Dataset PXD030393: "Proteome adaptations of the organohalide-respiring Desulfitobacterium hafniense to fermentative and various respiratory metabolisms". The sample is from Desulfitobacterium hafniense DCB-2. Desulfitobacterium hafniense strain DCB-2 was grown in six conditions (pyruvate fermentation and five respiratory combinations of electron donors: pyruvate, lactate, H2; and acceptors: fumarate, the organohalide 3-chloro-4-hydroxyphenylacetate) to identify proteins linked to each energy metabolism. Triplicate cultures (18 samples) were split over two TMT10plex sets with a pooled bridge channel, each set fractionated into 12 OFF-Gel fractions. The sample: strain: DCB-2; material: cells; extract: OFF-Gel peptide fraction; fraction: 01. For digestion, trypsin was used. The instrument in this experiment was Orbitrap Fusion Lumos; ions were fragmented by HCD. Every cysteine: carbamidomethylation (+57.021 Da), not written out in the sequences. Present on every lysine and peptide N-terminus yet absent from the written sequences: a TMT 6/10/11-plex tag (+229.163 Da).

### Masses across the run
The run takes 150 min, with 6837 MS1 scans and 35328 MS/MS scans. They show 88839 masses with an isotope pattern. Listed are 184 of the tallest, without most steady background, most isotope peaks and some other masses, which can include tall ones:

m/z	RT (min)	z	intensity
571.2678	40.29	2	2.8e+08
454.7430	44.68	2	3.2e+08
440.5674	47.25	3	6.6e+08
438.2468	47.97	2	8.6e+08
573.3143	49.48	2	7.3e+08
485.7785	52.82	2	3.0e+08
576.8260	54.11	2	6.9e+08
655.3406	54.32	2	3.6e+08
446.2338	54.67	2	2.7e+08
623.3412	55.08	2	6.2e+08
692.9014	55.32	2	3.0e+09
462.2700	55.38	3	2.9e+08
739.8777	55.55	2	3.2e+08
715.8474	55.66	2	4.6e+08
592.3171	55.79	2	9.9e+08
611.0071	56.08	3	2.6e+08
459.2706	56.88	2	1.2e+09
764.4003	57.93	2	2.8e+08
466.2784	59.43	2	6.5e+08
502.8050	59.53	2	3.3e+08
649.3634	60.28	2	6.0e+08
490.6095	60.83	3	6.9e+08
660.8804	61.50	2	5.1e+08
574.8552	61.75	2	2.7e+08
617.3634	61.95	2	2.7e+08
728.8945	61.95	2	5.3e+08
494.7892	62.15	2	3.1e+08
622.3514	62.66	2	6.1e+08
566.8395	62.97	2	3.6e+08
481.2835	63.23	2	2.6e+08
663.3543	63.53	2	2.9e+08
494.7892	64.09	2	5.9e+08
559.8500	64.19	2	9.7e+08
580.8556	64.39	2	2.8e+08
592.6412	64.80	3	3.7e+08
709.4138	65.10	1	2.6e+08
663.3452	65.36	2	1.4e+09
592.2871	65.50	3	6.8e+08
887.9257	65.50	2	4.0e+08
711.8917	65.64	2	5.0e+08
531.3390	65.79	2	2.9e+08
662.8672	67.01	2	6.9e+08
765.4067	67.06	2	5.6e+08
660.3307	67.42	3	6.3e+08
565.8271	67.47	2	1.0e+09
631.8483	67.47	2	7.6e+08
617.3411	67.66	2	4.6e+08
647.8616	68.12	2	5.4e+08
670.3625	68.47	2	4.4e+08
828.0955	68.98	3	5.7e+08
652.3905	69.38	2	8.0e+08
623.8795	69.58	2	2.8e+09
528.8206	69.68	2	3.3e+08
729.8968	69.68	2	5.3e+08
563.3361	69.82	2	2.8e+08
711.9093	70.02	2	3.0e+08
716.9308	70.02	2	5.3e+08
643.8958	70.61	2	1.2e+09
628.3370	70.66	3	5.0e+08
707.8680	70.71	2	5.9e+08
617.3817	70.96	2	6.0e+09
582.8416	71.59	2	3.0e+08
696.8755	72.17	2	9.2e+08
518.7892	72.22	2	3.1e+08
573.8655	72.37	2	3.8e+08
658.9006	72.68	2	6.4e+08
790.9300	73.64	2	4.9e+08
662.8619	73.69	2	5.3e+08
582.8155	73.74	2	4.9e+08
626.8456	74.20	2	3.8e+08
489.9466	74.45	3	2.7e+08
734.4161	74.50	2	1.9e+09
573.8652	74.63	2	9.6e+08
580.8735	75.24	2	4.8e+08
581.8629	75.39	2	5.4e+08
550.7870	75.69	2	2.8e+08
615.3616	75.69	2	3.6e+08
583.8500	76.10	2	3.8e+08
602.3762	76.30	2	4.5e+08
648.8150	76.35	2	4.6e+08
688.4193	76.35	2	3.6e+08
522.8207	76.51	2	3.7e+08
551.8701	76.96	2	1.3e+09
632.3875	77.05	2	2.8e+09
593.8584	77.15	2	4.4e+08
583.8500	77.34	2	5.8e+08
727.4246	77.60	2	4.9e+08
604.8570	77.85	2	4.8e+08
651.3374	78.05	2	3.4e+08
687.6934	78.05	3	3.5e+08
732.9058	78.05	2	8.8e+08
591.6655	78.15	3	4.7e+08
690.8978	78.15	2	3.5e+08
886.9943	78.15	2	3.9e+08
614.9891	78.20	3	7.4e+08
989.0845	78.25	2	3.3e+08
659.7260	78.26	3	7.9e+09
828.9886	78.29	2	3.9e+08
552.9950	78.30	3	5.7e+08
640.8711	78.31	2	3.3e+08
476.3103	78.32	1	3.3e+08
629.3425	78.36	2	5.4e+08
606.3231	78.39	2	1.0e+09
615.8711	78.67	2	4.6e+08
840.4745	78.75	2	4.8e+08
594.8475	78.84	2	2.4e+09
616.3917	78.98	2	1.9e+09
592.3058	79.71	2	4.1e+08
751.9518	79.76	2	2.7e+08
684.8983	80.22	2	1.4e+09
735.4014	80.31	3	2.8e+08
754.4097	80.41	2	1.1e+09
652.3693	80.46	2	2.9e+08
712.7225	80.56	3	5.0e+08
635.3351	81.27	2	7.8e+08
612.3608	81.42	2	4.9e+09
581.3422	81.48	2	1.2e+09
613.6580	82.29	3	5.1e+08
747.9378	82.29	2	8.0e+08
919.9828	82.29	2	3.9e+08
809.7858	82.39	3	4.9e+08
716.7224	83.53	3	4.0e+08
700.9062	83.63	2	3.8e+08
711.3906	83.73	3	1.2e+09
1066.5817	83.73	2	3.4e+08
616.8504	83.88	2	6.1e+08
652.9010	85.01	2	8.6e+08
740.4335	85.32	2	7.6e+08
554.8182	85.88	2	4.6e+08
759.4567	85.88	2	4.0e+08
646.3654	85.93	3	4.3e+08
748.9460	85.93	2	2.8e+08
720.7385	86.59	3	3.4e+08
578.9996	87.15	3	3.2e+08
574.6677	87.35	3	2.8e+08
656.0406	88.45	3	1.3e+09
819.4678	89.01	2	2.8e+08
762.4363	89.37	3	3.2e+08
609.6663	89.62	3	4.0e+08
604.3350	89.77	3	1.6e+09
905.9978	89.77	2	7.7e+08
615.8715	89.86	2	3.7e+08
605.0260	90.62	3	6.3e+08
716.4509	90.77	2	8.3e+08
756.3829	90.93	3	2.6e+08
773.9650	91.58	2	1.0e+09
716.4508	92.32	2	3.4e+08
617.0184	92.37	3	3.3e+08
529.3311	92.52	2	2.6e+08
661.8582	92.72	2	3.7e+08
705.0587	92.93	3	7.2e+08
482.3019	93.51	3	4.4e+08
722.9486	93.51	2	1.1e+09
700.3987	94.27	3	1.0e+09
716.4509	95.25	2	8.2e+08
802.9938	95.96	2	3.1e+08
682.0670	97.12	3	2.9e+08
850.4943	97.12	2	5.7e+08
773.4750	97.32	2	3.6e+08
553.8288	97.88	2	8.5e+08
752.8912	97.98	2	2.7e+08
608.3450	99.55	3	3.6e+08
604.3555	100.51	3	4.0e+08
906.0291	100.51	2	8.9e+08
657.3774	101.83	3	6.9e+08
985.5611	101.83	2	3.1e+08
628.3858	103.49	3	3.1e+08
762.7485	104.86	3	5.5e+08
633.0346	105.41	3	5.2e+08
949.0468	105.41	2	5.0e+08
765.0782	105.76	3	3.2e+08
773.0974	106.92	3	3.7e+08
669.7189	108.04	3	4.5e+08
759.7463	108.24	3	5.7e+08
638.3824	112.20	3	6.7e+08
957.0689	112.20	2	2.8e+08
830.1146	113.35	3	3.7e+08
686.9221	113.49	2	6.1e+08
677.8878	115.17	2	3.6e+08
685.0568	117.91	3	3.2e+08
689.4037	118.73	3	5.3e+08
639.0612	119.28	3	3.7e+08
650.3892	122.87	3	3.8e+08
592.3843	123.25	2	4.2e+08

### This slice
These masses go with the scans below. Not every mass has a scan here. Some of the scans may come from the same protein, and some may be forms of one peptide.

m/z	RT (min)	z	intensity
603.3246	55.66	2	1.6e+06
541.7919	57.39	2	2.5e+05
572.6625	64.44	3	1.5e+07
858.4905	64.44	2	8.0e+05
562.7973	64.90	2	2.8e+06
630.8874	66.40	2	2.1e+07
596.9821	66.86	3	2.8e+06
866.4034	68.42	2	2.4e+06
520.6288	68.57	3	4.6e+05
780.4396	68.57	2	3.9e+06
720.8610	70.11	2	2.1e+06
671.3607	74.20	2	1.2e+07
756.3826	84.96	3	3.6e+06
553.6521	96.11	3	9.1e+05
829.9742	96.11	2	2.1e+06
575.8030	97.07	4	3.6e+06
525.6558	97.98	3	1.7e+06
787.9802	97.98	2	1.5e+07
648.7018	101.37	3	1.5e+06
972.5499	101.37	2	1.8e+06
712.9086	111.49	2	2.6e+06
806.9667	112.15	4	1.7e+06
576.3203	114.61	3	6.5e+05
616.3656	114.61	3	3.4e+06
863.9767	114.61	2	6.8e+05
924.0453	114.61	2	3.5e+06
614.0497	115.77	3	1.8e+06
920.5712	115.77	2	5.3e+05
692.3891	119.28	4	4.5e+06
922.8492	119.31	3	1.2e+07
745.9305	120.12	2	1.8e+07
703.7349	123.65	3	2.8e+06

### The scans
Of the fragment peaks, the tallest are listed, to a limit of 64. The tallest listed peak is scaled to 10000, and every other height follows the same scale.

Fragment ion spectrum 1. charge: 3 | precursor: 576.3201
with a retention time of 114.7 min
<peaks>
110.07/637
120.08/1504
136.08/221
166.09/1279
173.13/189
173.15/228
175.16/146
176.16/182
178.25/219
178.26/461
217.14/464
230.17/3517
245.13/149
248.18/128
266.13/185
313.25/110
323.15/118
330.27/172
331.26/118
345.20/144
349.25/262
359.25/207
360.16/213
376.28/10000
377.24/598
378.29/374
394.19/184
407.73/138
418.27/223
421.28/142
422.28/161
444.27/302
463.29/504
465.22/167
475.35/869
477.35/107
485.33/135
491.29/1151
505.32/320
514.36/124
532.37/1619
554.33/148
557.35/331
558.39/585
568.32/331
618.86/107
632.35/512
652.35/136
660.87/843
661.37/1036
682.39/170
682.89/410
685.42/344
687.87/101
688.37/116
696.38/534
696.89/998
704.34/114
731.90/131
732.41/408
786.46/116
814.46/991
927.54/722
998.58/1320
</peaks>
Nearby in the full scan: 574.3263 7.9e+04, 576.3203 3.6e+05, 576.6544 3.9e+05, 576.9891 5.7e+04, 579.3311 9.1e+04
Matched peaks: 166.09 -> y1 +F; 345.20 -> b1 +D; 444.27 -> b2 +V; 557.35 -> b3 +L; 685.42 -> b4 +Q; 814.46 -> b5 +E; 927.54 -> b6 +L; 998.58 -> b7 +A; 568.32 -> b8^2 +H; 632.35 -> b9^2 +Q; 660.87 -> b10^2 +G; 696.38 -> b11^2 +A; 731.90 -> b12^2 +A; 652.35 -> b10-17^2; 687.87 -> b11-17^2; 786.46 -> a5; 323.15 -> internal HQG; 394.19 -> internal AHQG; 110.07 -> immonium H; 120.08 -> immonium F; 230.17 -> intact tag; 661.37 -> b10^2 iso1; 688.37 -> b11-17^2 iso1
Interpretation: DVLQELAHQGAAVF
Probability: 99%
Source protein: ABC transporter related (Dhaf_2557, B8FV75)

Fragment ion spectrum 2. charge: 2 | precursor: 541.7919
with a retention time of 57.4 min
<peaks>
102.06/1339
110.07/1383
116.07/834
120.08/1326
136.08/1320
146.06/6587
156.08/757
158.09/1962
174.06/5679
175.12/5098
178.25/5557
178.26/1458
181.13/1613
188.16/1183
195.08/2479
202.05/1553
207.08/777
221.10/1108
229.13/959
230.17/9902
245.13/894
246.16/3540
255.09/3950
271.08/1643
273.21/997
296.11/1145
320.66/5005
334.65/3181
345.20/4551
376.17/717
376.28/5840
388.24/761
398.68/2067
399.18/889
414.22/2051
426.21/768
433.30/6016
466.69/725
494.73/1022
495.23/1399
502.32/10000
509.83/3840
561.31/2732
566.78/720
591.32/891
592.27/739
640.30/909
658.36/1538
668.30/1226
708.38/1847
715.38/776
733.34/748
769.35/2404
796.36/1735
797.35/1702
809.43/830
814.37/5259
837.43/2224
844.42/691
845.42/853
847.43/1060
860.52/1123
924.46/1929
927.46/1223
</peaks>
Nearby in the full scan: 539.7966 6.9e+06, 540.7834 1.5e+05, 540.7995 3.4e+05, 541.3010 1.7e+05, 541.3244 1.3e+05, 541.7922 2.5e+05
Matched peaks: 175.12 -> y1 +R; 246.16 -> y2 +A; 561.31 -> b3 +TTE; 708.38 -> b4 +F; 837.43 -> b5 +E; 158.09 -> y1-17; 229.13 -> y2-17; 809.43 -> a5; 102.06 -> immonium E; 120.08 -> immonium F; 230.17 -> intact tag
Interpretation: TTEFEAR
Probability: 90%
Source protein: Diguanylate cyclase and metal dependent phosphohydrolase (Dhaf_2264, B8FST4)

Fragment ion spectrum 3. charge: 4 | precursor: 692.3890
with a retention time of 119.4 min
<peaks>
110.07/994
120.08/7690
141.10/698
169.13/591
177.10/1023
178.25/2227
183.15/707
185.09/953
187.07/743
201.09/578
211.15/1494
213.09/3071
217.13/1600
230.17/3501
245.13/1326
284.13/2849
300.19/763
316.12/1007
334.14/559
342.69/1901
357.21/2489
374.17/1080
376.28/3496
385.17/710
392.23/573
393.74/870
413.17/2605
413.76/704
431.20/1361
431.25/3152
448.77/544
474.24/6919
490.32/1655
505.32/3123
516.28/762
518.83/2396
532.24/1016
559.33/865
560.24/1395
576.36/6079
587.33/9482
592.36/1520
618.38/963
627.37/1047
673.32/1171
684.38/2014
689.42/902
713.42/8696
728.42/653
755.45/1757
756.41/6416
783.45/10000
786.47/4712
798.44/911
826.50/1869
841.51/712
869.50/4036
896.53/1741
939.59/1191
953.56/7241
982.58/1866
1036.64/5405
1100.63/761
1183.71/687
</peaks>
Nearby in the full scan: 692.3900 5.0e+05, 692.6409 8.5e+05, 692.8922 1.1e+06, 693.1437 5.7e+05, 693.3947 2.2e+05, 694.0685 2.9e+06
Matched peaks: 376.28 -> y1 +K; 505.32 -> y2 +E; 576.36 -> y3 +A; 713.42 -> y4 +H; 357.21 -> y4^2; 826.50 -> y5 +I; 413.76 -> y5^2; 939.59 -> y6 +L; 1036.64 -> y7 +P; 518.83 -> y7^2; 1183.71 -> y8 +F; 592.36 -> y8^2; 798.44 -> y12^2; 474.24 -> b2 +ED; 587.33 -> b3 +I; 684.38 -> b4 +P; 783.45 -> b5 +V; 896.53 -> b6 +L; 953.56 -> b7 +G; 1100.63 -> b8 +F; 559.33 -> a3; 755.45 -> a5; 183.15 -> internal IP-28; 185.09 -> internal PD-28; 187.07 -> internal DA; 201.09 -> internal AE; 211.15 -> internal IP; 213.09 -> internal PD; 217.13 -> internal FP-28; 245.13 -> internal FP; 284.13 -> internal APD; 316.12 -> internal DAE; 374.17 -> internal EFP; 413.17 -> internal PDAE; 431.20 -> internal FAPD; 560.24 -> internal PDAEF; 110.07 -> immonium H; 120.08 -> immonium F; 230.17 -> intact tag
Interpretation: EDIPVLGFAPDAEFPLIHAEK
Probability: 99%
Source protein: Dipeptidase (Dhaf_2770, B8FX75)

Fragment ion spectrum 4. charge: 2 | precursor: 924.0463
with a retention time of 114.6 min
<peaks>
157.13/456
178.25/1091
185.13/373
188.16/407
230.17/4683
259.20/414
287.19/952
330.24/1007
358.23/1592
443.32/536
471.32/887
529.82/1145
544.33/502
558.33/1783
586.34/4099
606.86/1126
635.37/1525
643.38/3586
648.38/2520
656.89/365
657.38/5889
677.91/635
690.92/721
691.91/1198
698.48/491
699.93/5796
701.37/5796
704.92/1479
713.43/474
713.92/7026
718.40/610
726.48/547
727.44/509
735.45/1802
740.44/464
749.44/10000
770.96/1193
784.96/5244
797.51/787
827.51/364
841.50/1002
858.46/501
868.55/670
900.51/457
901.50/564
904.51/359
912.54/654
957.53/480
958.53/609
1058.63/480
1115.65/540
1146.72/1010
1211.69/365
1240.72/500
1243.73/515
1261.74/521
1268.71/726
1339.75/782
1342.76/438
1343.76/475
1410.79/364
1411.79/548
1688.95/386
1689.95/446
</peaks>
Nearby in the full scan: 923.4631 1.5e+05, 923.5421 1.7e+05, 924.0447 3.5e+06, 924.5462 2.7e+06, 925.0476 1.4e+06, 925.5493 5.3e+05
Matched peaks: 1146.72 -> y9; 1261.74 -> y10 +D; 287.19 -> b1 +G; 358.23 -> b2 +A; 471.32 -> b3 +L; 586.34 -> b4 +D; 701.37 -> b5 +D; 1058.63 -> b6 +K; 1115.65 -> b7 +G; 558.33 -> b7^2; 606.86 -> b8^2 +P; 657.38 -> b9^2 +T; 713.92 -> b10^2 +L; 749.44 -> b11^2 +A; 784.96 -> b12^2 +A; 841.50 -> b13^2 +L; 1243.73 -> y10-18; 648.38 -> b9-18^2; 704.92 -> b10-18^2; 740.44 -> b11-18^2; 259.20 -> a1; 330.24 -> a2; 443.32 -> a3; 157.13 -> internal AL-28; 185.13 -> internal AL; 230.17 -> intact tag
Interpretation: GALDDKGPTLAALF
Probability: 99%
Source protein: Dipeptidase (Dhaf_2770, B8FX75)

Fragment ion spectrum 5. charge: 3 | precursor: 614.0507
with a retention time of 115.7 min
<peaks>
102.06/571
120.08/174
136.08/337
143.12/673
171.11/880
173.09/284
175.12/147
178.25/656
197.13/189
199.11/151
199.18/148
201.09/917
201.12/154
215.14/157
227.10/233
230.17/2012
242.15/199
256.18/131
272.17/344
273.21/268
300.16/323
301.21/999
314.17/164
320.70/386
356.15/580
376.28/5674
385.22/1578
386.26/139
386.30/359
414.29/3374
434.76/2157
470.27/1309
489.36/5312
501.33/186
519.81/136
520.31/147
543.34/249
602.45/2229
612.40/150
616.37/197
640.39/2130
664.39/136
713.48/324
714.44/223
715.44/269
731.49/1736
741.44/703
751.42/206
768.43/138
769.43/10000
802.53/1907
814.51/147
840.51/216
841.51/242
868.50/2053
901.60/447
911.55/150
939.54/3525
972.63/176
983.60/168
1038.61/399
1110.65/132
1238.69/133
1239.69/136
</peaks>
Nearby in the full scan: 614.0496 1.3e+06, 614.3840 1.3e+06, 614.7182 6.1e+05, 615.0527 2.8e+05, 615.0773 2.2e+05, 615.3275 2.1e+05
Matched peaks: 376.28 -> y1 +K; 489.36 -> y2 +I; 602.45 -> y3 +L; 731.49 -> y4 +E; 802.53 -> y5 +A; 901.60 -> y6 +V; 972.63 -> y7 +A; 301.21 -> b1 +A; 414.29 -> b2 +L; 640.39 -> b4 +PE; 769.43 -> b5 +E; 868.50 -> b6 +V; 939.54 -> b7 +A; 1038.61 -> b8 +V; 1238.69 -> b10 +AE; 713.48 -> y4-18; 751.42 -> b5-18; 273.21 -> a1; 386.30 -> a2; 612.40 -> a4; 741.44 -> a5; 840.51 -> a6; 911.55 -> a7; 143.12 -> internal VA-28; 171.11 -> internal VA; 173.09 -> internal AE-28; 199.11 -> internal PE-28; 201.09 -> internal AE; 227.10 -> internal PE; 242.15 -> internal AVA; 300.16 -> internal EVA; 314.17 -> internal AEL; 356.15 -> internal PEE; 102.06 -> immonium E; 230.17 -> intact tag; 1239.69 -> b10 iso1
Interpretation: ALPEEVAVAELIK
Probability: 99%
Source protein: Diguanylate cyclase and metal dependent phosphohydrolase (Dhaf_2264, B8FST4)

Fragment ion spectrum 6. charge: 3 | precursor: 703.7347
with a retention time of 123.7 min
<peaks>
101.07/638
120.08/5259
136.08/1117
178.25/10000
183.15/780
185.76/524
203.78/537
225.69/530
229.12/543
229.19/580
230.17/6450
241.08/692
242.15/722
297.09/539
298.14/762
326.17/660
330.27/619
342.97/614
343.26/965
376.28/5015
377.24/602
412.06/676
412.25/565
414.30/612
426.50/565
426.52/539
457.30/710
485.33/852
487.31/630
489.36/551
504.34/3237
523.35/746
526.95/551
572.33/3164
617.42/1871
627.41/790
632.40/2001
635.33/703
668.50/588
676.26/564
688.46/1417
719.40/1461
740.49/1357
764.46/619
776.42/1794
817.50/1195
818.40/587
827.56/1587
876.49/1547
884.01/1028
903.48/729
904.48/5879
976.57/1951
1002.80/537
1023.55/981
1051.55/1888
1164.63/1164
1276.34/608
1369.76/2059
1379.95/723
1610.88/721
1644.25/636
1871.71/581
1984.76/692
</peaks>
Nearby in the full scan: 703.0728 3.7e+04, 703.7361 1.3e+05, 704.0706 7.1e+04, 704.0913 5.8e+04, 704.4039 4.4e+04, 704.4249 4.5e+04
Matched peaks: 376.28 -> y1 +K; 504.34 -> y2 +Q; 617.42 -> y3 +L; 688.46 -> y4 +A; 817.50 -> y5 +E; 457.30 -> b3 +VGA; 572.33 -> b4 +D; 719.40 -> b5 +F; 776.42 -> b6 +G; 904.48 -> b7 +Q; 1051.55 -> b8 +F; 1164.63 -> b9 +L; 487.31 -> y2-17; 876.49 -> a7; 1023.55 -> a8; 101.07 -> immonium Q; 120.08 -> immonium F; 230.17 -> intact tag
Interpretation: VGADFGQFLQEALQK
Probability: 99%
Source protein: Flagellar hook-basal body complex protein FliE (fliE, B8FTR7)

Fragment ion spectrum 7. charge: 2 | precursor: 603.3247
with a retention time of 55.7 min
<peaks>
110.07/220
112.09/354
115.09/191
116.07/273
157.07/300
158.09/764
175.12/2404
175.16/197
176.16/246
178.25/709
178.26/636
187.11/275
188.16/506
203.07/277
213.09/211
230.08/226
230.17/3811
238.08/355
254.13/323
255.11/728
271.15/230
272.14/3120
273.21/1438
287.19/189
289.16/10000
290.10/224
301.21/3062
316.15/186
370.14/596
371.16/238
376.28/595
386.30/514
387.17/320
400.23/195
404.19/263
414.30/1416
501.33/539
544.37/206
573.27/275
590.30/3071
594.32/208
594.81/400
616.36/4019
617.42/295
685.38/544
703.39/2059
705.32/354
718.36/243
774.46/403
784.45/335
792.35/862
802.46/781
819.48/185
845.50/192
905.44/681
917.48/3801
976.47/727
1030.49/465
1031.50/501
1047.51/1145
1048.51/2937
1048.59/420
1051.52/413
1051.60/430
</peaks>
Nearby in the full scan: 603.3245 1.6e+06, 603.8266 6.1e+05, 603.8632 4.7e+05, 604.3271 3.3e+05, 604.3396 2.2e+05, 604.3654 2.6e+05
Matched peaks: 175.12 -> y1 +R; 289.16 -> y2 +N; 404.19 -> y3 +D; 590.30 -> y5 +SV; 705.32 -> y6 +D; 792.35 -> y7 +S; 905.44 -> y8 +I; 301.21 -> b1 +A; 414.30 -> b2 +I; 501.33 -> b3 +S; 616.36 -> b4 +D; 703.39 -> b5 +S; 802.46 -> b6 +V; 917.48 -> b7 +D; 158.09 -> y1-17; 271.15 -> y2-18; 272.14 -> y2-17; 387.17 -> y3-17; 573.27 -> y5-17; 685.38 -> b5-18; 784.45 -> b6-18; 273.21 -> a1; 386.30 -> a2; 774.46 -> a6; 594.32 -> precursor-18^2; 594.81 -> precursor-17^2; 187.11 -> internal SV; 203.07 -> internal SD; 230.08 -> internal DN; 290.10 -> internal SDS; 316.15 -> internal ISD; 112.09 -> immonium R-17; 230.17 -> intact tag
Interpretation: AISDSVDNR
Probability: 99%
Source protein: Dihydropteroate synthase DHPS (Dhaf_2639, B8FW53)

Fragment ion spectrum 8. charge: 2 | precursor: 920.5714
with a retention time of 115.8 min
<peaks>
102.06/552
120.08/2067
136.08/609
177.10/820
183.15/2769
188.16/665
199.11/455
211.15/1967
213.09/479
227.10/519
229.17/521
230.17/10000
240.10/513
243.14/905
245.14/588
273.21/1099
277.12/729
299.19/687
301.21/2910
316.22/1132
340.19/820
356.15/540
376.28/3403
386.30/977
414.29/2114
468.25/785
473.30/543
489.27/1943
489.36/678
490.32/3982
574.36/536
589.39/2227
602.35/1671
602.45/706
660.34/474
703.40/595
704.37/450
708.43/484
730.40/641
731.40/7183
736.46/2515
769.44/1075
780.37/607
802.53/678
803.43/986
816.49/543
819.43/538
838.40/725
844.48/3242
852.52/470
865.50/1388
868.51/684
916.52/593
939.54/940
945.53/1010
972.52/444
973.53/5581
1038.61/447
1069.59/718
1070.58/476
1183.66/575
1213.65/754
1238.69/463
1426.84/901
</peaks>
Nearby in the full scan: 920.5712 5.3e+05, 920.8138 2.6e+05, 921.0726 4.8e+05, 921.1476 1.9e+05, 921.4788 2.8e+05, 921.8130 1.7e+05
Same neutral mass as scan 5, at another charge and at about the same time. Recurring here: that scan's b6, b7, b8, b10, y1, y2, y3 and y5.
Matched peaks: 376.28 -> y1 +K; 489.36 -> y2 +I; 602.45 -> y3 +L; 802.53 -> y5 +AE; 1426.84 -> y11; 301.21 -> b1 +A; 414.29 -> b2 +L; 769.44 -> b5 +PEE; 868.51 -> b6 +V; 939.54 -> b7 +A; 1038.61 -> b8 +V; 1238.69 -> b10 +AE; 273.21 -> a1; 386.30 -> a2; 102.06 -> immonium E; 230.17 -> intact tag
Interpretation: ALPEEVAVAELIK
Probability: 99%
Source protein: Diguanylate cyclase and metal dependent phosphohydrolase (Dhaf_2264, B8FST4)

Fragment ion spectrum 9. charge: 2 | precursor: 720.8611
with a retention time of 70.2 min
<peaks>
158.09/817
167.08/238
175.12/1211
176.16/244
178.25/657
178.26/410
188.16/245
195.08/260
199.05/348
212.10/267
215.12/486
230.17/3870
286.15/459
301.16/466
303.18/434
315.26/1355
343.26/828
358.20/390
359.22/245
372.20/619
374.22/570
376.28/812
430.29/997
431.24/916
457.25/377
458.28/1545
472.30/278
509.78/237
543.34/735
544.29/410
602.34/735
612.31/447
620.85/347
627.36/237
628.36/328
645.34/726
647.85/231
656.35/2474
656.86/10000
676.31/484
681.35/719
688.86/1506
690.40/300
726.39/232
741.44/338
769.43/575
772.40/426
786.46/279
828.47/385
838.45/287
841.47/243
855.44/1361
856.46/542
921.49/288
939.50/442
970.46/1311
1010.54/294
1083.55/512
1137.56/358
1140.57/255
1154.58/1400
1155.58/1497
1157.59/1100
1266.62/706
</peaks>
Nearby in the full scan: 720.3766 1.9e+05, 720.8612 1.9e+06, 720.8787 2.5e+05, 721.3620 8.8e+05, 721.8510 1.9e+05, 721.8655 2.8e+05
Matched peaks: 175.12 -> y1 +R; 303.18 -> y3 +AG; 374.22 -> y4 +A; 343.26 -> b1 +I; 458.28 -> b2 +D; 158.09 -> y1-17; 215.12 -> y2-17; 286.15 -> y3-17; 457.25 -> y5-64; 544.29 -> y6-64; 772.40 -> y8-64; 656.35 -> b4-64; 769.43 -> b5-64; 856.46 -> b6-64; 315.26 -> a1; 430.29 -> a2; 688.86 -> precursor-64^2; 230.17 -> intact tag
Interpretation: IDM[Oxidation]DISM[Oxidation]AAGR
Probability: 99%
Source protein: LiaI-LiaF-like transmembrane region domain-containing protein (Dhaf_1234, B8G176)

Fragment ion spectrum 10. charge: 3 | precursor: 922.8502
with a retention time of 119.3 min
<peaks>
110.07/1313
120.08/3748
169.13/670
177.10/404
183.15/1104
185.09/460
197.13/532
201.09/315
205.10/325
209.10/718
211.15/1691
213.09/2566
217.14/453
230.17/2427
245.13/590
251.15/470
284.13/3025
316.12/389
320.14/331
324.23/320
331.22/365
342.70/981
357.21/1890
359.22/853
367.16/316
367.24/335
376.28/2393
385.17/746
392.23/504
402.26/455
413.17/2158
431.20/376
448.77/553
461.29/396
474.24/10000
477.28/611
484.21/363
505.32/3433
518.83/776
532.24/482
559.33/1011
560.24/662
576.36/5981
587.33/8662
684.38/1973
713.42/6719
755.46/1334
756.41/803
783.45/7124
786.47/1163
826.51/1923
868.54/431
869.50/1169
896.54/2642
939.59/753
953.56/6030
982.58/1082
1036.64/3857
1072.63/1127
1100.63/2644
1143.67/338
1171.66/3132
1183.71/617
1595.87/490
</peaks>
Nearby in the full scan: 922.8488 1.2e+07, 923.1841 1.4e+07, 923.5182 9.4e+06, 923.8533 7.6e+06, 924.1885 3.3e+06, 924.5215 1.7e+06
Same neutral mass as scan 3, in a different charge state and at about the same time. The peaks in common include scan 3's y3, y4, y4^2, y5, y6, y7, y7^2 and y8.
Matched peaks: 376.28 -> y1 +K; 505.32 -> y2 +E; 576.36 -> y3 +A; 713.42 -> y4 +H; 357.21 -> y4^2; 826.51 -> y5 +I; 939.59 -> y6 +L; 1036.64 -> y7 +P; 518.83 -> y7^2; 1183.71 -> y8 +F; 1595.87 -> y12; 359.22 -> b1 +E; 474.24 -> b2 +D; 587.33 -> b3 +I; 684.38 -> b4 +P; 783.45 -> b5 +V; 896.54 -> b6 +L; 953.56 -> b7 +G; 1100.63 -> b8 +F; 1171.66 -> b9 +A; 461.29 -> y6-18^2; 331.22 -> a1; 559.33 -> a3; 755.46 -> a5; 868.54 -> a6; 1072.63 -> a8; 1143.67 -> a9; 169.13 -> internal PV-28; 177.10 -> internal GF-28; 183.15 -> internal IP-28; 185.09 -> internal PD-28; 197.13 -> internal PV; 201.09 -> internal AE; 205.10 -> internal GF; 209.10 -> internal HA; 211.15 -> internal IP; 213.09 -> internal PD; 217.14 -> internal FP-28; 245.13 -> internal FP; 251.15 -> internal IH; 284.13 -> internal APD; 316.12 -> internal DAE; 324.23 -> internal PLI; 367.24 -> internal PVLG; 413.17 -> internal PDAE; 431.20 -> internal FAPD; 560.24 -> internal PDAEF; 110.07 -> immonium H; 120.08 -> immonium F; 230.17 -> intact tag
Interpretation: EDIPVLGFAPDAEFPLIHAEK
Probability: 99%
Source protein: Dipeptidase (Dhaf_2770, B8FX75)

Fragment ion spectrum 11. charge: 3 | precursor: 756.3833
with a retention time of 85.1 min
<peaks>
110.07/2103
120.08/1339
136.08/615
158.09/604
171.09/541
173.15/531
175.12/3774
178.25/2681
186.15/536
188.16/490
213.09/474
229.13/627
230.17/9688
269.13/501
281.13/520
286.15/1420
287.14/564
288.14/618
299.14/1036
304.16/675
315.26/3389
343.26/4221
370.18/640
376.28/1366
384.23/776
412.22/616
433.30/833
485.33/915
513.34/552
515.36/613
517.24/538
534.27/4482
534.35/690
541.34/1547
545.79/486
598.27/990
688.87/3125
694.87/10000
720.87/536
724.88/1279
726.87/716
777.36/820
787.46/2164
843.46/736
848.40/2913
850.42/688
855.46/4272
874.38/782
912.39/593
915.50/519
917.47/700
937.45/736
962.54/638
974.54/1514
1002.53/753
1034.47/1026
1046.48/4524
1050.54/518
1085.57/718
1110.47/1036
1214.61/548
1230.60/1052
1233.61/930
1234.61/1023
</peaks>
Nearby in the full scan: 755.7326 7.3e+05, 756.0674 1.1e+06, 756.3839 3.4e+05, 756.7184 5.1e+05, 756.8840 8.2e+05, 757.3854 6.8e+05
Matched peaks: 175.12 -> y1 +R; 917.47 -> y8; 850.42 -> b6; 937.45 -> b7 +S; 1050.54 -> b8 +L; 158.09 -> y1-17; 286.15 -> y2-17; 110.07 -> immonium H; 136.08 -> immonium Y; 230.17 -> intact tag
Interpretation: DYVGADSLHYLSEEGVQR
Probability: 90%
Source protein: Amidophosphoribosyltransferase (purF, B8FP02)

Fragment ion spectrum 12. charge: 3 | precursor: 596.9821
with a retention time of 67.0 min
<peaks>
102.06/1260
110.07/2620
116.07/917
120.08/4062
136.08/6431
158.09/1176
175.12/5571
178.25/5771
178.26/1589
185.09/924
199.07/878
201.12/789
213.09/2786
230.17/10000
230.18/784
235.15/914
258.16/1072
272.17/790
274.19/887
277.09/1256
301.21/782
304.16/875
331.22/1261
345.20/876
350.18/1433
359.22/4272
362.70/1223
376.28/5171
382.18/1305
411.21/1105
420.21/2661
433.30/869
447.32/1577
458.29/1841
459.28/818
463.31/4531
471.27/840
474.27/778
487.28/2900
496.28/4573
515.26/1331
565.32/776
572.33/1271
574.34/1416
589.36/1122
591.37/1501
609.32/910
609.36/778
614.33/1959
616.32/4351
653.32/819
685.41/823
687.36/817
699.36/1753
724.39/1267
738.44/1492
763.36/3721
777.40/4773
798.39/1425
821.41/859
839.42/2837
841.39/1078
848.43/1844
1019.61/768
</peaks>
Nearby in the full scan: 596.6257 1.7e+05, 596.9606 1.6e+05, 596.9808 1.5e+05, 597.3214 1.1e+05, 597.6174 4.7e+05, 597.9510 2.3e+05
Matched peaks: 376.28 -> y1 +K; 463.31 -> y2 +S; 591.37 -> y3 +Q; 738.44 -> y4 +F; 359.22 -> b1 +E; 496.28 -> b2 +H; 609.36 -> b3 +I; 724.39 -> b4 +D; 362.70 -> b4^2; 839.42 -> b5 +D; 420.21 -> b5^2; 574.34 -> y3-17; 821.41 -> b5-18; 411.21 -> b5-18^2; 331.22 -> a1; 102.06 -> immonium E; 110.07 -> immonium H; 120.08 -> immonium F; 230.17 -> intact tag
Interpretation: EHIDDPDFQSK
Probability: 99%
Source protein: Cupin 2 conserved barrel domain protein (Dhaf_1644, B8FPG5)

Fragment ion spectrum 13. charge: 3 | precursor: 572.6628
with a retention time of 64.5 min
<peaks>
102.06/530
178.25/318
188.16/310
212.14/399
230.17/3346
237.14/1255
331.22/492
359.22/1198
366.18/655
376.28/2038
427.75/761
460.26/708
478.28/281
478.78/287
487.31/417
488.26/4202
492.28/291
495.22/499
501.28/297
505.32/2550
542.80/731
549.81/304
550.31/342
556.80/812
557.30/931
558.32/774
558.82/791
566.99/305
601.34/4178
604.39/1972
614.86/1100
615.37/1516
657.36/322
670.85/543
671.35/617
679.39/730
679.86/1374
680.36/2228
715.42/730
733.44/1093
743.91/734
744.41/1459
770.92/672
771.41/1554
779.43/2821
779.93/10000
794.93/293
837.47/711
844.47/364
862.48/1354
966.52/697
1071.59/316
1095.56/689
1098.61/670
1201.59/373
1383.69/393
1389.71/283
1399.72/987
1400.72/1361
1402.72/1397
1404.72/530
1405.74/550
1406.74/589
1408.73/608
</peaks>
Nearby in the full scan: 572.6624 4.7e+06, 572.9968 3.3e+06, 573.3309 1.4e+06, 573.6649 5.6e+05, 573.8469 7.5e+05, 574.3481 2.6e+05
Matched peaks: 376.28 -> y1 +K; 505.32 -> y2 +E; 604.39 -> y3 +V; 733.44 -> y4 +E; 862.48 -> y5 +E; 558.32 -> y7^2 +PR; 614.86 -> y8^2 +I; 679.39 -> y9^2 +E; 359.22 -> b1 +E; 488.26 -> b2 +E; 601.34 -> b3 +I; 427.75 -> b5^2 +PR; 492.28 -> b6^2 +E; 556.80 -> b7^2 +E; 670.85 -> b9^2 +VE; 487.31 -> y2-18; 715.42 -> y4-18; 844.47 -> y5-18; 501.28 -> y6-17^2; 1098.61 -> y7-17; 549.81 -> y7-17^2; 837.47 -> b5-17; 966.52 -> b6-17; 1095.56 -> b7-17; 331.22 -> a1; 460.26 -> a2; 102.06 -> immonium E; 230.17 -> intact tag; 550.31 -> y7-17^2 iso1; 557.30 -> b7^2 iso1; 558.82 -> y7^2 iso1; 615.37 -> y8^2 iso1; 671.35 -> b9^2 iso1
Interpretation: EEIPREEVEK
Probability: 99%
Source protein: Flagellar protein FlaG protein (Dhaf_4161, B8FTS7)

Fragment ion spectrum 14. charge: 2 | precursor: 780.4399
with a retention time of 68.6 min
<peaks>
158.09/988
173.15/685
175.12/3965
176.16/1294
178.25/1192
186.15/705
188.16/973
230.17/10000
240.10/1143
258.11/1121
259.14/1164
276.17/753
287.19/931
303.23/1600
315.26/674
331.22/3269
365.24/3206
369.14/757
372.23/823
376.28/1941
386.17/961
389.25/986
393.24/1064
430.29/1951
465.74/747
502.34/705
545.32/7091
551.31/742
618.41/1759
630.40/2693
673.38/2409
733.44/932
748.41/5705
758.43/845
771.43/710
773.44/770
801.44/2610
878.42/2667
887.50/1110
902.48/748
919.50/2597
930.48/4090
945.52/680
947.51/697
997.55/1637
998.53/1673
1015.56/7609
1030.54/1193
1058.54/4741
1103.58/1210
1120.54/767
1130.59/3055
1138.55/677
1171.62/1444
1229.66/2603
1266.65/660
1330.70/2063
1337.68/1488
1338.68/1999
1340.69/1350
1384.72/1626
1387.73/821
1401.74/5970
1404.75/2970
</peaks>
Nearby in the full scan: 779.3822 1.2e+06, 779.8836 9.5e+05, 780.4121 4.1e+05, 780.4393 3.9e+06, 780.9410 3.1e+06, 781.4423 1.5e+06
Matched peaks: 175.12 -> y1 +R; 276.17 -> y2 +T; 389.25 -> y3 +L; 502.34 -> y4 +I; 630.40 -> y5 +Q; 887.50 -> y7 +QE; 1015.56 -> y8 +Q; 1130.59 -> y9 +D; 1229.66 -> y10 +V; 331.22 -> b1 +T; 430.29 -> b2 +V; 545.32 -> b3 +D; 673.38 -> b4 +Q; 801.44 -> b5 +Q; 930.48 -> b6 +E; 1058.54 -> b7 +Q; 1171.62 -> b8 +I; 158.09 -> y1-17; 259.14 -> y2-17; 372.23 -> y3-17; 997.55 -> y8-18; 998.53 -> y8-17; 303.23 -> a1; 773.44 -> a5; 902.48 -> a6; 1030.54 -> a7; 771.43 -> precursor-18^2; 240.10 -> internal QE-18; 258.11 -> internal QE; 386.17 -> internal QQE; 230.17 -> intact tag
Interpretation: TVDQQEQILTR
Probability: 99%
Source protein: Probable glycine dehydrogenase (decarboxylating) subunit 1 (gcvPA, B8FT31)

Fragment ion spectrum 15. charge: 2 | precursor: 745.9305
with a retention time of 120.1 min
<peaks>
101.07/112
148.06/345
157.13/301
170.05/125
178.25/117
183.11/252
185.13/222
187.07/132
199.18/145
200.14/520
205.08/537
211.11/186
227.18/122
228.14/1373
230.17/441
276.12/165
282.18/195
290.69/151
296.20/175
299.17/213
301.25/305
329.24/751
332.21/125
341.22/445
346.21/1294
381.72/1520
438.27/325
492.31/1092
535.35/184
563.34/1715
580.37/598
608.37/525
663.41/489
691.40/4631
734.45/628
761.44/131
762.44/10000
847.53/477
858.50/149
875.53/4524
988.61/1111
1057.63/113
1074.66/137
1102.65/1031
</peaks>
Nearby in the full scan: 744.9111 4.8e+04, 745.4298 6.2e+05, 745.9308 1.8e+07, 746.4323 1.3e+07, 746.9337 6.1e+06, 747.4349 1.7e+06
Matched peaks: 148.06 -> y1 +E; 205.08 -> y2 +G; 276.12 -> y3 +A; 329.24 -> b1 +V; 492.31 -> b2 +Y; 563.34 -> b3 +A; 691.40 -> b4 +Q; 762.44 -> b5 +A; 875.53 -> b6 +I; 988.61 -> b7 +L; 1102.65 -> b8 +N; 187.07 -> y2-18; 858.50 -> b6-17; 301.25 -> a1; 535.35 -> a3; 663.41 -> a4; 734.45 -> a5; 847.53 -> a6; 1074.66 -> a8; 157.13 -> internal AI-28; 185.13 -> internal AI; 199.18 -> internal IL-28; 200.14 -> internal LN-28; 227.18 -> internal IL; 228.14 -> internal LN; 299.17 -> internal NLA; 341.22 -> internal ILN; 101.07 -> immonium Q; 230.17 -> intact tag
Interpretation: VYAQAILNLAGE
Probability: 99%
Source protein: Dipeptidase (Dhaf_2770, B8FX75)

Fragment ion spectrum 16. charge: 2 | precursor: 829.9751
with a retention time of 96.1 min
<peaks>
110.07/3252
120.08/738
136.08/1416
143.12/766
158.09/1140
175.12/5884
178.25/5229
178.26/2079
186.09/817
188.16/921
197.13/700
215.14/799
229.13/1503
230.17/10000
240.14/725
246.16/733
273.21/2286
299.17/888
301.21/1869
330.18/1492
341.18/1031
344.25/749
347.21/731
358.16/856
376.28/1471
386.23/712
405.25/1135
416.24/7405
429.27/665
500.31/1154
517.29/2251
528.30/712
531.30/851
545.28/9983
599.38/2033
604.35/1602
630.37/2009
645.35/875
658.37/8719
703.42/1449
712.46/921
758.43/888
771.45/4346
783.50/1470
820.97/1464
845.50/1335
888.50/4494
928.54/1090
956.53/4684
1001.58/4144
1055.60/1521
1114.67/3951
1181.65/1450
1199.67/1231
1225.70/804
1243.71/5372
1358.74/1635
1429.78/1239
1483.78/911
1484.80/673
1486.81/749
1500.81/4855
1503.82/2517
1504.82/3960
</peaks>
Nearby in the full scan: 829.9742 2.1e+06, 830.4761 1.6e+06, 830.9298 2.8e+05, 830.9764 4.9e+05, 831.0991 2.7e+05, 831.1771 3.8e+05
Matched peaks: 175.12 -> y1 +R; 246.16 -> y2 +A; 347.21 -> y3 +T; 604.35 -> y6 +GSL; 703.42 -> y7 +V; 888.50 -> y9 +GQ; 1001.58 -> y10 +I; 1114.67 -> y11 +I; 1243.71 -> y12 +E; 1358.74 -> y13 +D; 301.21 -> b1 +A; 416.24 -> b2 +D; 545.28 -> b3 +E; 658.37 -> b4 +I; 771.45 -> b5 +I; 956.53 -> b7 +GQ; 1055.60 -> b8 +V; 158.09 -> y1-17; 229.13 -> y2-17; 330.18 -> y3-17; 1225.70 -> y12-18; 1181.65 -> b10-18; 273.21 -> a1; 517.29 -> a3; 630.37 -> a4; 928.54 -> a7; 820.97 -> precursor-18^2; 186.09 -> internal GQ; 197.13 -> internal LT-18; 215.14 -> internal LT; 299.17 -> internal IGQ; 358.16 -> internal DEI; 230.17 -> intact tag
Interpretation: ADEIIGQVGSLTAR
Probability: 99%
Source protein: Uncharacterized protein (Dhaf_3489, B8FQ46)

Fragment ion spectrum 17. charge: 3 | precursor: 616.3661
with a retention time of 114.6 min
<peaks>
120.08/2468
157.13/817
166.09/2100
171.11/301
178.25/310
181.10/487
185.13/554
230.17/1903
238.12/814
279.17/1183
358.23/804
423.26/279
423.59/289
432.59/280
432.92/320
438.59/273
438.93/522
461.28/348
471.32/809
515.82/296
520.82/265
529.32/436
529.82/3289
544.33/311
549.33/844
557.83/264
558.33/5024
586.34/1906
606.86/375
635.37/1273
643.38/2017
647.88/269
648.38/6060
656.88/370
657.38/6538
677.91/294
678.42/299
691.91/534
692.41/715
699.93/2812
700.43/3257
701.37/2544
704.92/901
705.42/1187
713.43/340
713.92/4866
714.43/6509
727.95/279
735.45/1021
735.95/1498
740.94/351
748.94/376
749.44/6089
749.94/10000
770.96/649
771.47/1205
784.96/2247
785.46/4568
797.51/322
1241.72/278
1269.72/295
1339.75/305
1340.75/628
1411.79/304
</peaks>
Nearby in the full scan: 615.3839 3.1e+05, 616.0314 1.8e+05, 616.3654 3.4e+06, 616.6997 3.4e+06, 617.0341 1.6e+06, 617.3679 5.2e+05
The same neutral mass as scan 4, at another charge and at about the same time. Recurring here: that scan's b4, b5, b7^2, b8^2, b9^2, b10^2, b11^2 and b12^2.
Matched peaks: 166.09 -> y1 +F; 279.17 -> y2 +L; 358.23 -> b2 +GA; 471.32 -> b3 +L; 586.34 -> b4 +D; 701.37 -> b5 +D; 529.82 -> b6^2 +K; 558.33 -> b7^2 +G; 606.86 -> b8^2 +P; 657.38 -> b9^2 +T; 713.92 -> b10^2 +L; 749.44 -> b11^2 +A; 784.96 -> b12^2 +A; 714.43 -> y7-18; 520.82 -> b6-18^2; 549.33 -> b7-18^2; 648.38 -> b9-18^2; 704.92 -> b10-18^2; 157.13 -> internal AL-28; 185.13 -> internal AL; 120.08 -> immonium F; 230.17 -> intact tag; 705.42 -> b10-18^2 iso1; 749.94 -> b11^2 iso1
Interpretation: GALDDKGPTLAALF
Probability: 99%
Source protein: Dipeptidase (Dhaf_2770, B8FX75)

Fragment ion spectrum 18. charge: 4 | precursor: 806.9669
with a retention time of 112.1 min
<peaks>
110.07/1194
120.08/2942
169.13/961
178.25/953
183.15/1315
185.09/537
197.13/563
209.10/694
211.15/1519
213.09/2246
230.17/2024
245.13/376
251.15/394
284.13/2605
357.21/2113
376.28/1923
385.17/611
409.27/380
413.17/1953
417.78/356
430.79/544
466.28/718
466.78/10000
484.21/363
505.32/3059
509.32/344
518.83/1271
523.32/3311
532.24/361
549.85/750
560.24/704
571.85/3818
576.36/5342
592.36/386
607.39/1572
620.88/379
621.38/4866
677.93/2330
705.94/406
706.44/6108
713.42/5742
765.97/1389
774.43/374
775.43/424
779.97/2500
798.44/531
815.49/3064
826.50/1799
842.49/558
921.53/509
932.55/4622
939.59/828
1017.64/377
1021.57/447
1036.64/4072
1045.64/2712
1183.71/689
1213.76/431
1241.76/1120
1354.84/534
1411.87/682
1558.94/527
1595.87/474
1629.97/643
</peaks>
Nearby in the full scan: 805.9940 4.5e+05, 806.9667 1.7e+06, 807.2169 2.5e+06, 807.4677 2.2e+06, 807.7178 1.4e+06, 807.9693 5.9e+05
Against scan 10, the neutral mass is about 458.31 Da heavier. Recurring here: scan 10's y4, y4^2, y5, y6, y7, y7^2, y8 and y12. Moved by the same mass: scan 10's b2 to 932.55 (b4 here), b3 to 1045.64 (b5 here), b5 to 1241.76 (b7 here), b6 to 1354.84 (b8 here), b7 to 1411.87 (b9 here).
Matched peaks: 376.28 -> y1 +K; 505.32 -> y2 +E; 576.36 -> y3 +A; 713.42 -> y4 +H; 357.21 -> y4^2; 826.50 -> y5 +I; 939.59 -> y6 +L; 1036.64 -> y7 +P; 518.83 -> y7^2; 1183.71 -> y8 +F; 592.36 -> y8^2; 1595.87 -> y12; 798.44 -> y12^2; 409.27 -> b3^2 +TKE; 932.55 -> b4 +D; 466.78 -> b4^2; 1045.64 -> b5 +I; 523.32 -> b5^2; 571.85 -> b6^2 +P; 1241.76 -> b7 +V; 621.38 -> b7^2; 1354.84 -> b8 +L; 677.93 -> b8^2; 1411.87 -> b9 +G; 706.44 -> b9^2; 1558.94 -> b10 +F; 779.97 -> b10^2; 1629.97 -> b11 +A; 815.49 -> b11^2; 921.53 -> b13^2 +PD; 1021.57 -> b15^2 +AE; 1017.64 -> a5; 1213.76 -> a7; 169.13 -> internal PV-28; 183.15 -> internal IP-28; 185.09 -> internal PD-28; 197.13 -> internal PV; 209.10 -> internal HA; 211.15 -> internal IP; 213.09 -> internal PD; 245.13 -> internal FP; 251.15 -> internal IH; 284.13 -> internal APD; 413.17 -> internal PDAE; 560.24 -> internal PDAEF; 110.07 -> immonium H; 120.08 -> immonium F; 230.17 -> intact tag
Interpretation: TKEDIPVLGFAPDAEFPLIHAEK
Probability: 99%
Source protein: Dipeptidase (Dhaf_2770, B8FX75)

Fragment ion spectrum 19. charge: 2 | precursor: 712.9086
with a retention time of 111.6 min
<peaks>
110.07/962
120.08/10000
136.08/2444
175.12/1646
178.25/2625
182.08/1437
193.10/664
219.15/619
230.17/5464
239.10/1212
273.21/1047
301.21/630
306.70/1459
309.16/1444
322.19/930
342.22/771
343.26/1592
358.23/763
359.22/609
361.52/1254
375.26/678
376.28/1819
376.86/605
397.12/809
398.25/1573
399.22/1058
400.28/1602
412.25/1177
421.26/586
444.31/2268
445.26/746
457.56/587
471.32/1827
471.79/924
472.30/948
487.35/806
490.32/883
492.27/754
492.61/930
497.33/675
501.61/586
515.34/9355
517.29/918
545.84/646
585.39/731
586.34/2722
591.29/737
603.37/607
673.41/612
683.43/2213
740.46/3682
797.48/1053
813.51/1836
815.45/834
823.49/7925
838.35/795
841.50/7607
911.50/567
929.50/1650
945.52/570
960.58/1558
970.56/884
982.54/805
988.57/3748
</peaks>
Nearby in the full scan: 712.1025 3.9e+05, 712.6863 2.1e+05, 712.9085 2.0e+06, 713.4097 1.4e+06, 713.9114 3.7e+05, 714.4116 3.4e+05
Matched peaks: no ion series assigned
Interpretation: unidentified

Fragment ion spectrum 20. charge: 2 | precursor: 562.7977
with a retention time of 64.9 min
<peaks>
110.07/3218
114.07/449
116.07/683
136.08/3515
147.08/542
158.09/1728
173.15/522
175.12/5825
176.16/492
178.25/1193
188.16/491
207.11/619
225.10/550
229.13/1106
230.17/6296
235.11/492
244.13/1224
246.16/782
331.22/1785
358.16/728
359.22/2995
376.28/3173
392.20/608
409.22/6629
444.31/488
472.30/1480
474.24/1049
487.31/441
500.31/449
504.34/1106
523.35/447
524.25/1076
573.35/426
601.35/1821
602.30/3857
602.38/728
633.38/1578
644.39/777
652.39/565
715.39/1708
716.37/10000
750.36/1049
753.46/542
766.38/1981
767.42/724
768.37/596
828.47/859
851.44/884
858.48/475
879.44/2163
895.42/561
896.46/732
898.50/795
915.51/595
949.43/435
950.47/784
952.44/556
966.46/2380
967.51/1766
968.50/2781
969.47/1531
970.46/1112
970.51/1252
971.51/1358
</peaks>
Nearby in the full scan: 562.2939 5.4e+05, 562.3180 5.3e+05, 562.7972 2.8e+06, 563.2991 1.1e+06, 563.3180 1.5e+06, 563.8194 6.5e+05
Matched peaks: 175.12 -> y1 +R; 246.16 -> y2 +A; 409.22 -> y3 +Y; 524.25 -> y4 +D; 766.38 -> y6 +LE; 359.22 -> b1 +E; 472.30 -> b2 +L; 601.35 -> b3 +E; 716.37 -> b4 +D; 879.44 -> b5 +Y; 950.47 -> b6 +A; 158.09 -> y1-17; 229.13 -> y2-17; 392.20 -> y3-17; 331.22 -> a1; 444.31 -> a2; 573.35 -> a3; 851.44 -> a5; 207.11 -> internal YA-28; 235.11 -> internal YA; 358.16 -> internal LED; 136.08 -> immonium Y; 230.17 -> intact tag
Interpretation: ELEDYAR
Probability: 99%
Source protein: Farnesyl diphosphate synthase (Dhaf_3491, B8FQ48)

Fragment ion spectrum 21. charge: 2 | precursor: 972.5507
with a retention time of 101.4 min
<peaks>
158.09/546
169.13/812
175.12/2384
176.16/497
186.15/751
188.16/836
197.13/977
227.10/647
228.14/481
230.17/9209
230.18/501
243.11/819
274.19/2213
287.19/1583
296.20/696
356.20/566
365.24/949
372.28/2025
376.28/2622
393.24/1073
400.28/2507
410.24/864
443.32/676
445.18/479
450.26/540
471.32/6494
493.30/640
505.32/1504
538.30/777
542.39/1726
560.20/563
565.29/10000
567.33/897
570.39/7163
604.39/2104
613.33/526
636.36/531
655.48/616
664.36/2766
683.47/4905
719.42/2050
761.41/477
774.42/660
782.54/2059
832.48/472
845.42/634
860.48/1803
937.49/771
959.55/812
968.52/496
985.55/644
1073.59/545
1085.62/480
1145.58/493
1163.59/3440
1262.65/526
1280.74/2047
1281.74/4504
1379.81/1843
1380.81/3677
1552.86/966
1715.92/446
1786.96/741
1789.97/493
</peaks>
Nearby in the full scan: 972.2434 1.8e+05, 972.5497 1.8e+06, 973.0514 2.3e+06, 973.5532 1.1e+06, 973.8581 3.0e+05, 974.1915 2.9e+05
Matched peaks: 175.12 -> y1 +R; 274.19 -> y2 +V; 985.55 -> y8; 1280.74 -> y11 +PVV; 1379.81 -> y12 +V; 393.24 -> b1 +Y; 450.26 -> b2 +G; 565.29 -> b3 +D; 664.36 -> b4 +V; 761.41 -> b5 +P; 860.48 -> b6 +V; 959.55 -> b7 +V; 1073.59 -> b8 +N; 158.09 -> y1-17; 613.33 -> y5-17; 968.52 -> y8-17; 365.24 -> a1; 636.36 -> a4; 832.48 -> a6; 296.20 -> internal VPV; 356.20 -> internal NQL; 410.24 -> internal PVVN; 538.30 -> internal PVVNQ; 230.17 -> intact tag
Interpretation: YGDVPVVNQLNLEVR
Probability: 99%
Source protein: ABC transporter related (Dhaf_2557, B8FV75)

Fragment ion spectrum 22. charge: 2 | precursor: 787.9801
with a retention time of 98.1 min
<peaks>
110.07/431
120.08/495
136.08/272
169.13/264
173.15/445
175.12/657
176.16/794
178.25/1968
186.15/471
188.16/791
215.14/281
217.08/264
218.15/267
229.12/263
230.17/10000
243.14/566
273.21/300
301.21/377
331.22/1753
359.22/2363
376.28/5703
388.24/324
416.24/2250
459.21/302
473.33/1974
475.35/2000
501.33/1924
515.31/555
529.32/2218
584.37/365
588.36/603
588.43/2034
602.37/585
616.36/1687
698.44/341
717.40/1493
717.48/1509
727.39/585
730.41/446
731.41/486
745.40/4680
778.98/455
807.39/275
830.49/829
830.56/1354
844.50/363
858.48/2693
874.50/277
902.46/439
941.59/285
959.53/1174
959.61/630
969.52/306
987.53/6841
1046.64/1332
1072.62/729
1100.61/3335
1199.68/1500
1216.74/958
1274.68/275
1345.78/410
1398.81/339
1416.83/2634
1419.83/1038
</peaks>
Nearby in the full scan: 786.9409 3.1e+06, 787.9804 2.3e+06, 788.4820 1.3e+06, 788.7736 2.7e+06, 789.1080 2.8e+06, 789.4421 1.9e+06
Matched peaks: 376.28 -> y1 +K; 475.35 -> y2 +V; 588.43 -> y3 +L; 717.48 -> y4 +E; 830.56 -> y5 +L; 959.61 -> y6 +E; 1046.64 -> y7 +S; 1216.74 -> y9 +GL; 359.22 -> b1 +E; 416.24 -> b2 +G; 529.32 -> b3 +L; 616.36 -> b4 +S; 745.40 -> b5 +E; 858.48 -> b6 +L; 987.53 -> b7 +E; 1100.61 -> b8 +L; 1199.68 -> b9 +V; 941.59 -> y6-18; 515.31 -> y7-17^2; 727.39 -> b5-18; 969.52 -> b7-18; 331.22 -> a1; 388.24 -> a2; 501.33 -> a3; 588.36 -> a4; 717.40 -> a5; 830.49 -> a6; 959.53 -> a7; 1072.62 -> a8; 778.98 -> precursor-18^2; 215.14 -> internal EL-28; 217.08 -> internal SE; 243.14 -> internal EL; 459.21 -> internal SELE; 230.17 -> intact tag
Interpretation: EGLSELELVK
Probability: 99%
Source protein: Probable glycine dehydrogenase (decarboxylating) subunit 1 (gcvPA, B8FT31)

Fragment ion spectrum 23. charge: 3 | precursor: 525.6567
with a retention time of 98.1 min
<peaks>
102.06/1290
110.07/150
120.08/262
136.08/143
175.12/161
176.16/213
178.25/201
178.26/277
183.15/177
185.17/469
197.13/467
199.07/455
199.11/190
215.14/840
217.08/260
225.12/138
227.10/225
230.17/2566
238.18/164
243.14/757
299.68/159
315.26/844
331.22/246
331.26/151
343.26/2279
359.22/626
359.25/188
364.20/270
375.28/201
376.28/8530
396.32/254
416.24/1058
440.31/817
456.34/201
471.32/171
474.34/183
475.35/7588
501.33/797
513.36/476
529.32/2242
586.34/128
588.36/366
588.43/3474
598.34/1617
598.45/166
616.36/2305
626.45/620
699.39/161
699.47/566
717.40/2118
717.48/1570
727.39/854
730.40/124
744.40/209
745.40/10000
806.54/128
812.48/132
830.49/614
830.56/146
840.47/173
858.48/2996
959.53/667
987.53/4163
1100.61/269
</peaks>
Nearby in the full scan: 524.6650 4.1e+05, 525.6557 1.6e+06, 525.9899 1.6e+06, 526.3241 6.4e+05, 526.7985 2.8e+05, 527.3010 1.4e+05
The same neutral mass as scan 22, at another charge and at about the same time. Recurring here: that scan's b6, b7, b8, y1, y2, y3, y4 and y5.
Matched peaks: 376.28 -> y1 +K; 475.35 -> y2 +V; 238.18 -> y2^2; 588.43 -> y3 +L; 717.48 -> y4 +E; 830.56 -> y5 +L; 359.22 -> b1 +E; 416.24 -> b2 +G; 529.32 -> b3 +L; 616.36 -> b4 +S; 745.40 -> b5 +E; 858.48 -> b6 +L; 987.53 -> b7 +E; 1100.61 -> b8 +L; 359.25 -> y1-17; 699.47 -> y4-18; 598.34 -> b4-18; 727.39 -> b5-18; 840.47 -> b6-18; 331.22 -> a1; 501.33 -> a3; 588.36 -> a4; 717.40 -> a5; 830.49 -> a6; 959.53 -> a7; 199.07 -> internal SE-18; 215.14 -> internal EL-28; 217.08 -> internal SE; 225.12 -> internal EL-18; 243.14 -> internal EL; 102.06 -> immonium E; 230.17 -> intact tag
Interpretation: EGLSELELVK
Probability: 99%
Source protein: Probable glycine dehydrogenase (decarboxylating) subunit 1 (gcvPA, B8FT31)

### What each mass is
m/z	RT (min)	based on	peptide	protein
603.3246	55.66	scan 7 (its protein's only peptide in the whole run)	AISDSVDNR	Dihydropteroate synthase DHPS (B8FW53) (rests on one peptide)
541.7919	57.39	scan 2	TTEFEAR	Diguanylate cyclase and metal dependent phosphohydrolase (B8FST4)
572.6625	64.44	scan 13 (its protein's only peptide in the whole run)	EEIPREEVEK	Flagellar protein FlaG protein (B8FTS7) (rests on one peptide)
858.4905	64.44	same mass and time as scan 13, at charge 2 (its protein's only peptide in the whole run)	EEIPREEVEK	Flagellar protein FlaG protein (B8FTS7) (rests on one peptide)
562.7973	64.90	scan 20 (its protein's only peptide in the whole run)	ELEDYAR	Farnesyl diphosphate synthase (B8FQ48) (rests on one peptide)
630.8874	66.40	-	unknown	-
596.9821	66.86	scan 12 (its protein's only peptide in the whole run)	EHIDDPDFQSK	Cupin 2 conserved barrel domain protein (B8FPG5) (rests on one peptide)
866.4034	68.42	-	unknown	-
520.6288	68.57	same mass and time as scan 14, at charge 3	TVDQQEQILTR	gcvPA
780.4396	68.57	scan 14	TVDQQEQILTR	gcvPA
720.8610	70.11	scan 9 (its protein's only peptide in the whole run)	IDM[Oxidation]DISM[Oxidation]AAGR	LiaI-LiaF-like transmembrane region domain-containing protein (B8G176) (rests on one peptide)
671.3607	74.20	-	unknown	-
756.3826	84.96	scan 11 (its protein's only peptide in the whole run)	DYVGADSLHYLSEEGVQR	purF (rests on one peptide)
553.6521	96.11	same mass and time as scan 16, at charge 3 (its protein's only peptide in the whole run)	ADEIIGQVGSLTAR	Uncharacterized protein (B8FQ46) (rests on one peptide)
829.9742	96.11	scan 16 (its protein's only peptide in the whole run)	ADEIIGQVGSLTAR	Uncharacterized protein (B8FQ46) (rests on one peptide)
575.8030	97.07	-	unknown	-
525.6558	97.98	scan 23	EGLSELELVK	gcvPA
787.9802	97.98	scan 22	EGLSELELVK	gcvPA
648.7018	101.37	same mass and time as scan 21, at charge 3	YGDVPVVNQLNLEVR	ABC transporter related (B8FV75)
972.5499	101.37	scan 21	YGDVPVVNQLNLEVR	ABC transporter related (B8FV75)
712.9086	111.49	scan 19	unknown	-
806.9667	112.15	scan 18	TKEDIPVLGFAPDAEFPLIHAEK	Dipeptidase (B8FX75)
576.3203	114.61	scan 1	DVLQELAHQGAAVF	ABC transporter related (B8FV75)
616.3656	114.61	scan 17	GALDDKGPTLAALF	Dipeptidase (B8FX75)
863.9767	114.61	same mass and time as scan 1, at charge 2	DVLQELAHQGAAVF	ABC transporter related (B8FV75)
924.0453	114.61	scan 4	GALDDKGPTLAALF	Dipeptidase (B8FX75)
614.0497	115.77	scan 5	ALPEEVAVAELIK	Diguanylate cyclase and metal dependent phosphohydrolase (B8FST4)
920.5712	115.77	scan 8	ALPEEVAVAELIK	Diguanylate cyclase and metal dependent phosphohydrolase (B8FST4)
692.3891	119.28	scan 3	EDIPVLGFAPDAEFPLIHAEK	Dipeptidase (B8FX75)
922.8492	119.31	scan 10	EDIPVLGFAPDAEFPLIHAEK	Dipeptidase (B8FX75)
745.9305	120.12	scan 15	VYAQAILNLAGE	Dipeptidase (B8FX75)
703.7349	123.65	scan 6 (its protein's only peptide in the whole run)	VGADFGQFLQEALQK	fliE (rests on one peptide)

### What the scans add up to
- Scans 1 and 21: 2 peptides of ABC transporter related (Dhaf_2557, B8FV75). These scans cover residues 15-29 and 177-190 of its 259 residues.
- Scans 2, 5 and 8: 2 peptides of Diguanylate cyclase and metal dependent phosphohydrolase (Dhaf_2264, B8FST4). These scans cover residues 462-468 and 676-688 of its 719 residues.
- Scans 3, 4, 10, 15, 17 and 18: 4 peptides of Dipeptidase (Dhaf_2770, B8FX75). These scans cover residues 115-128, 164-186 and 456-467 of its 467 residues.
- Scans 14, 22 and 23: 2 peptides of Probable glycine dehydrogenase (decarboxylating) subunit 1 (gcvPA, B8FT31). These scans cover residues 7-17 and 44-53 of its 446 residues.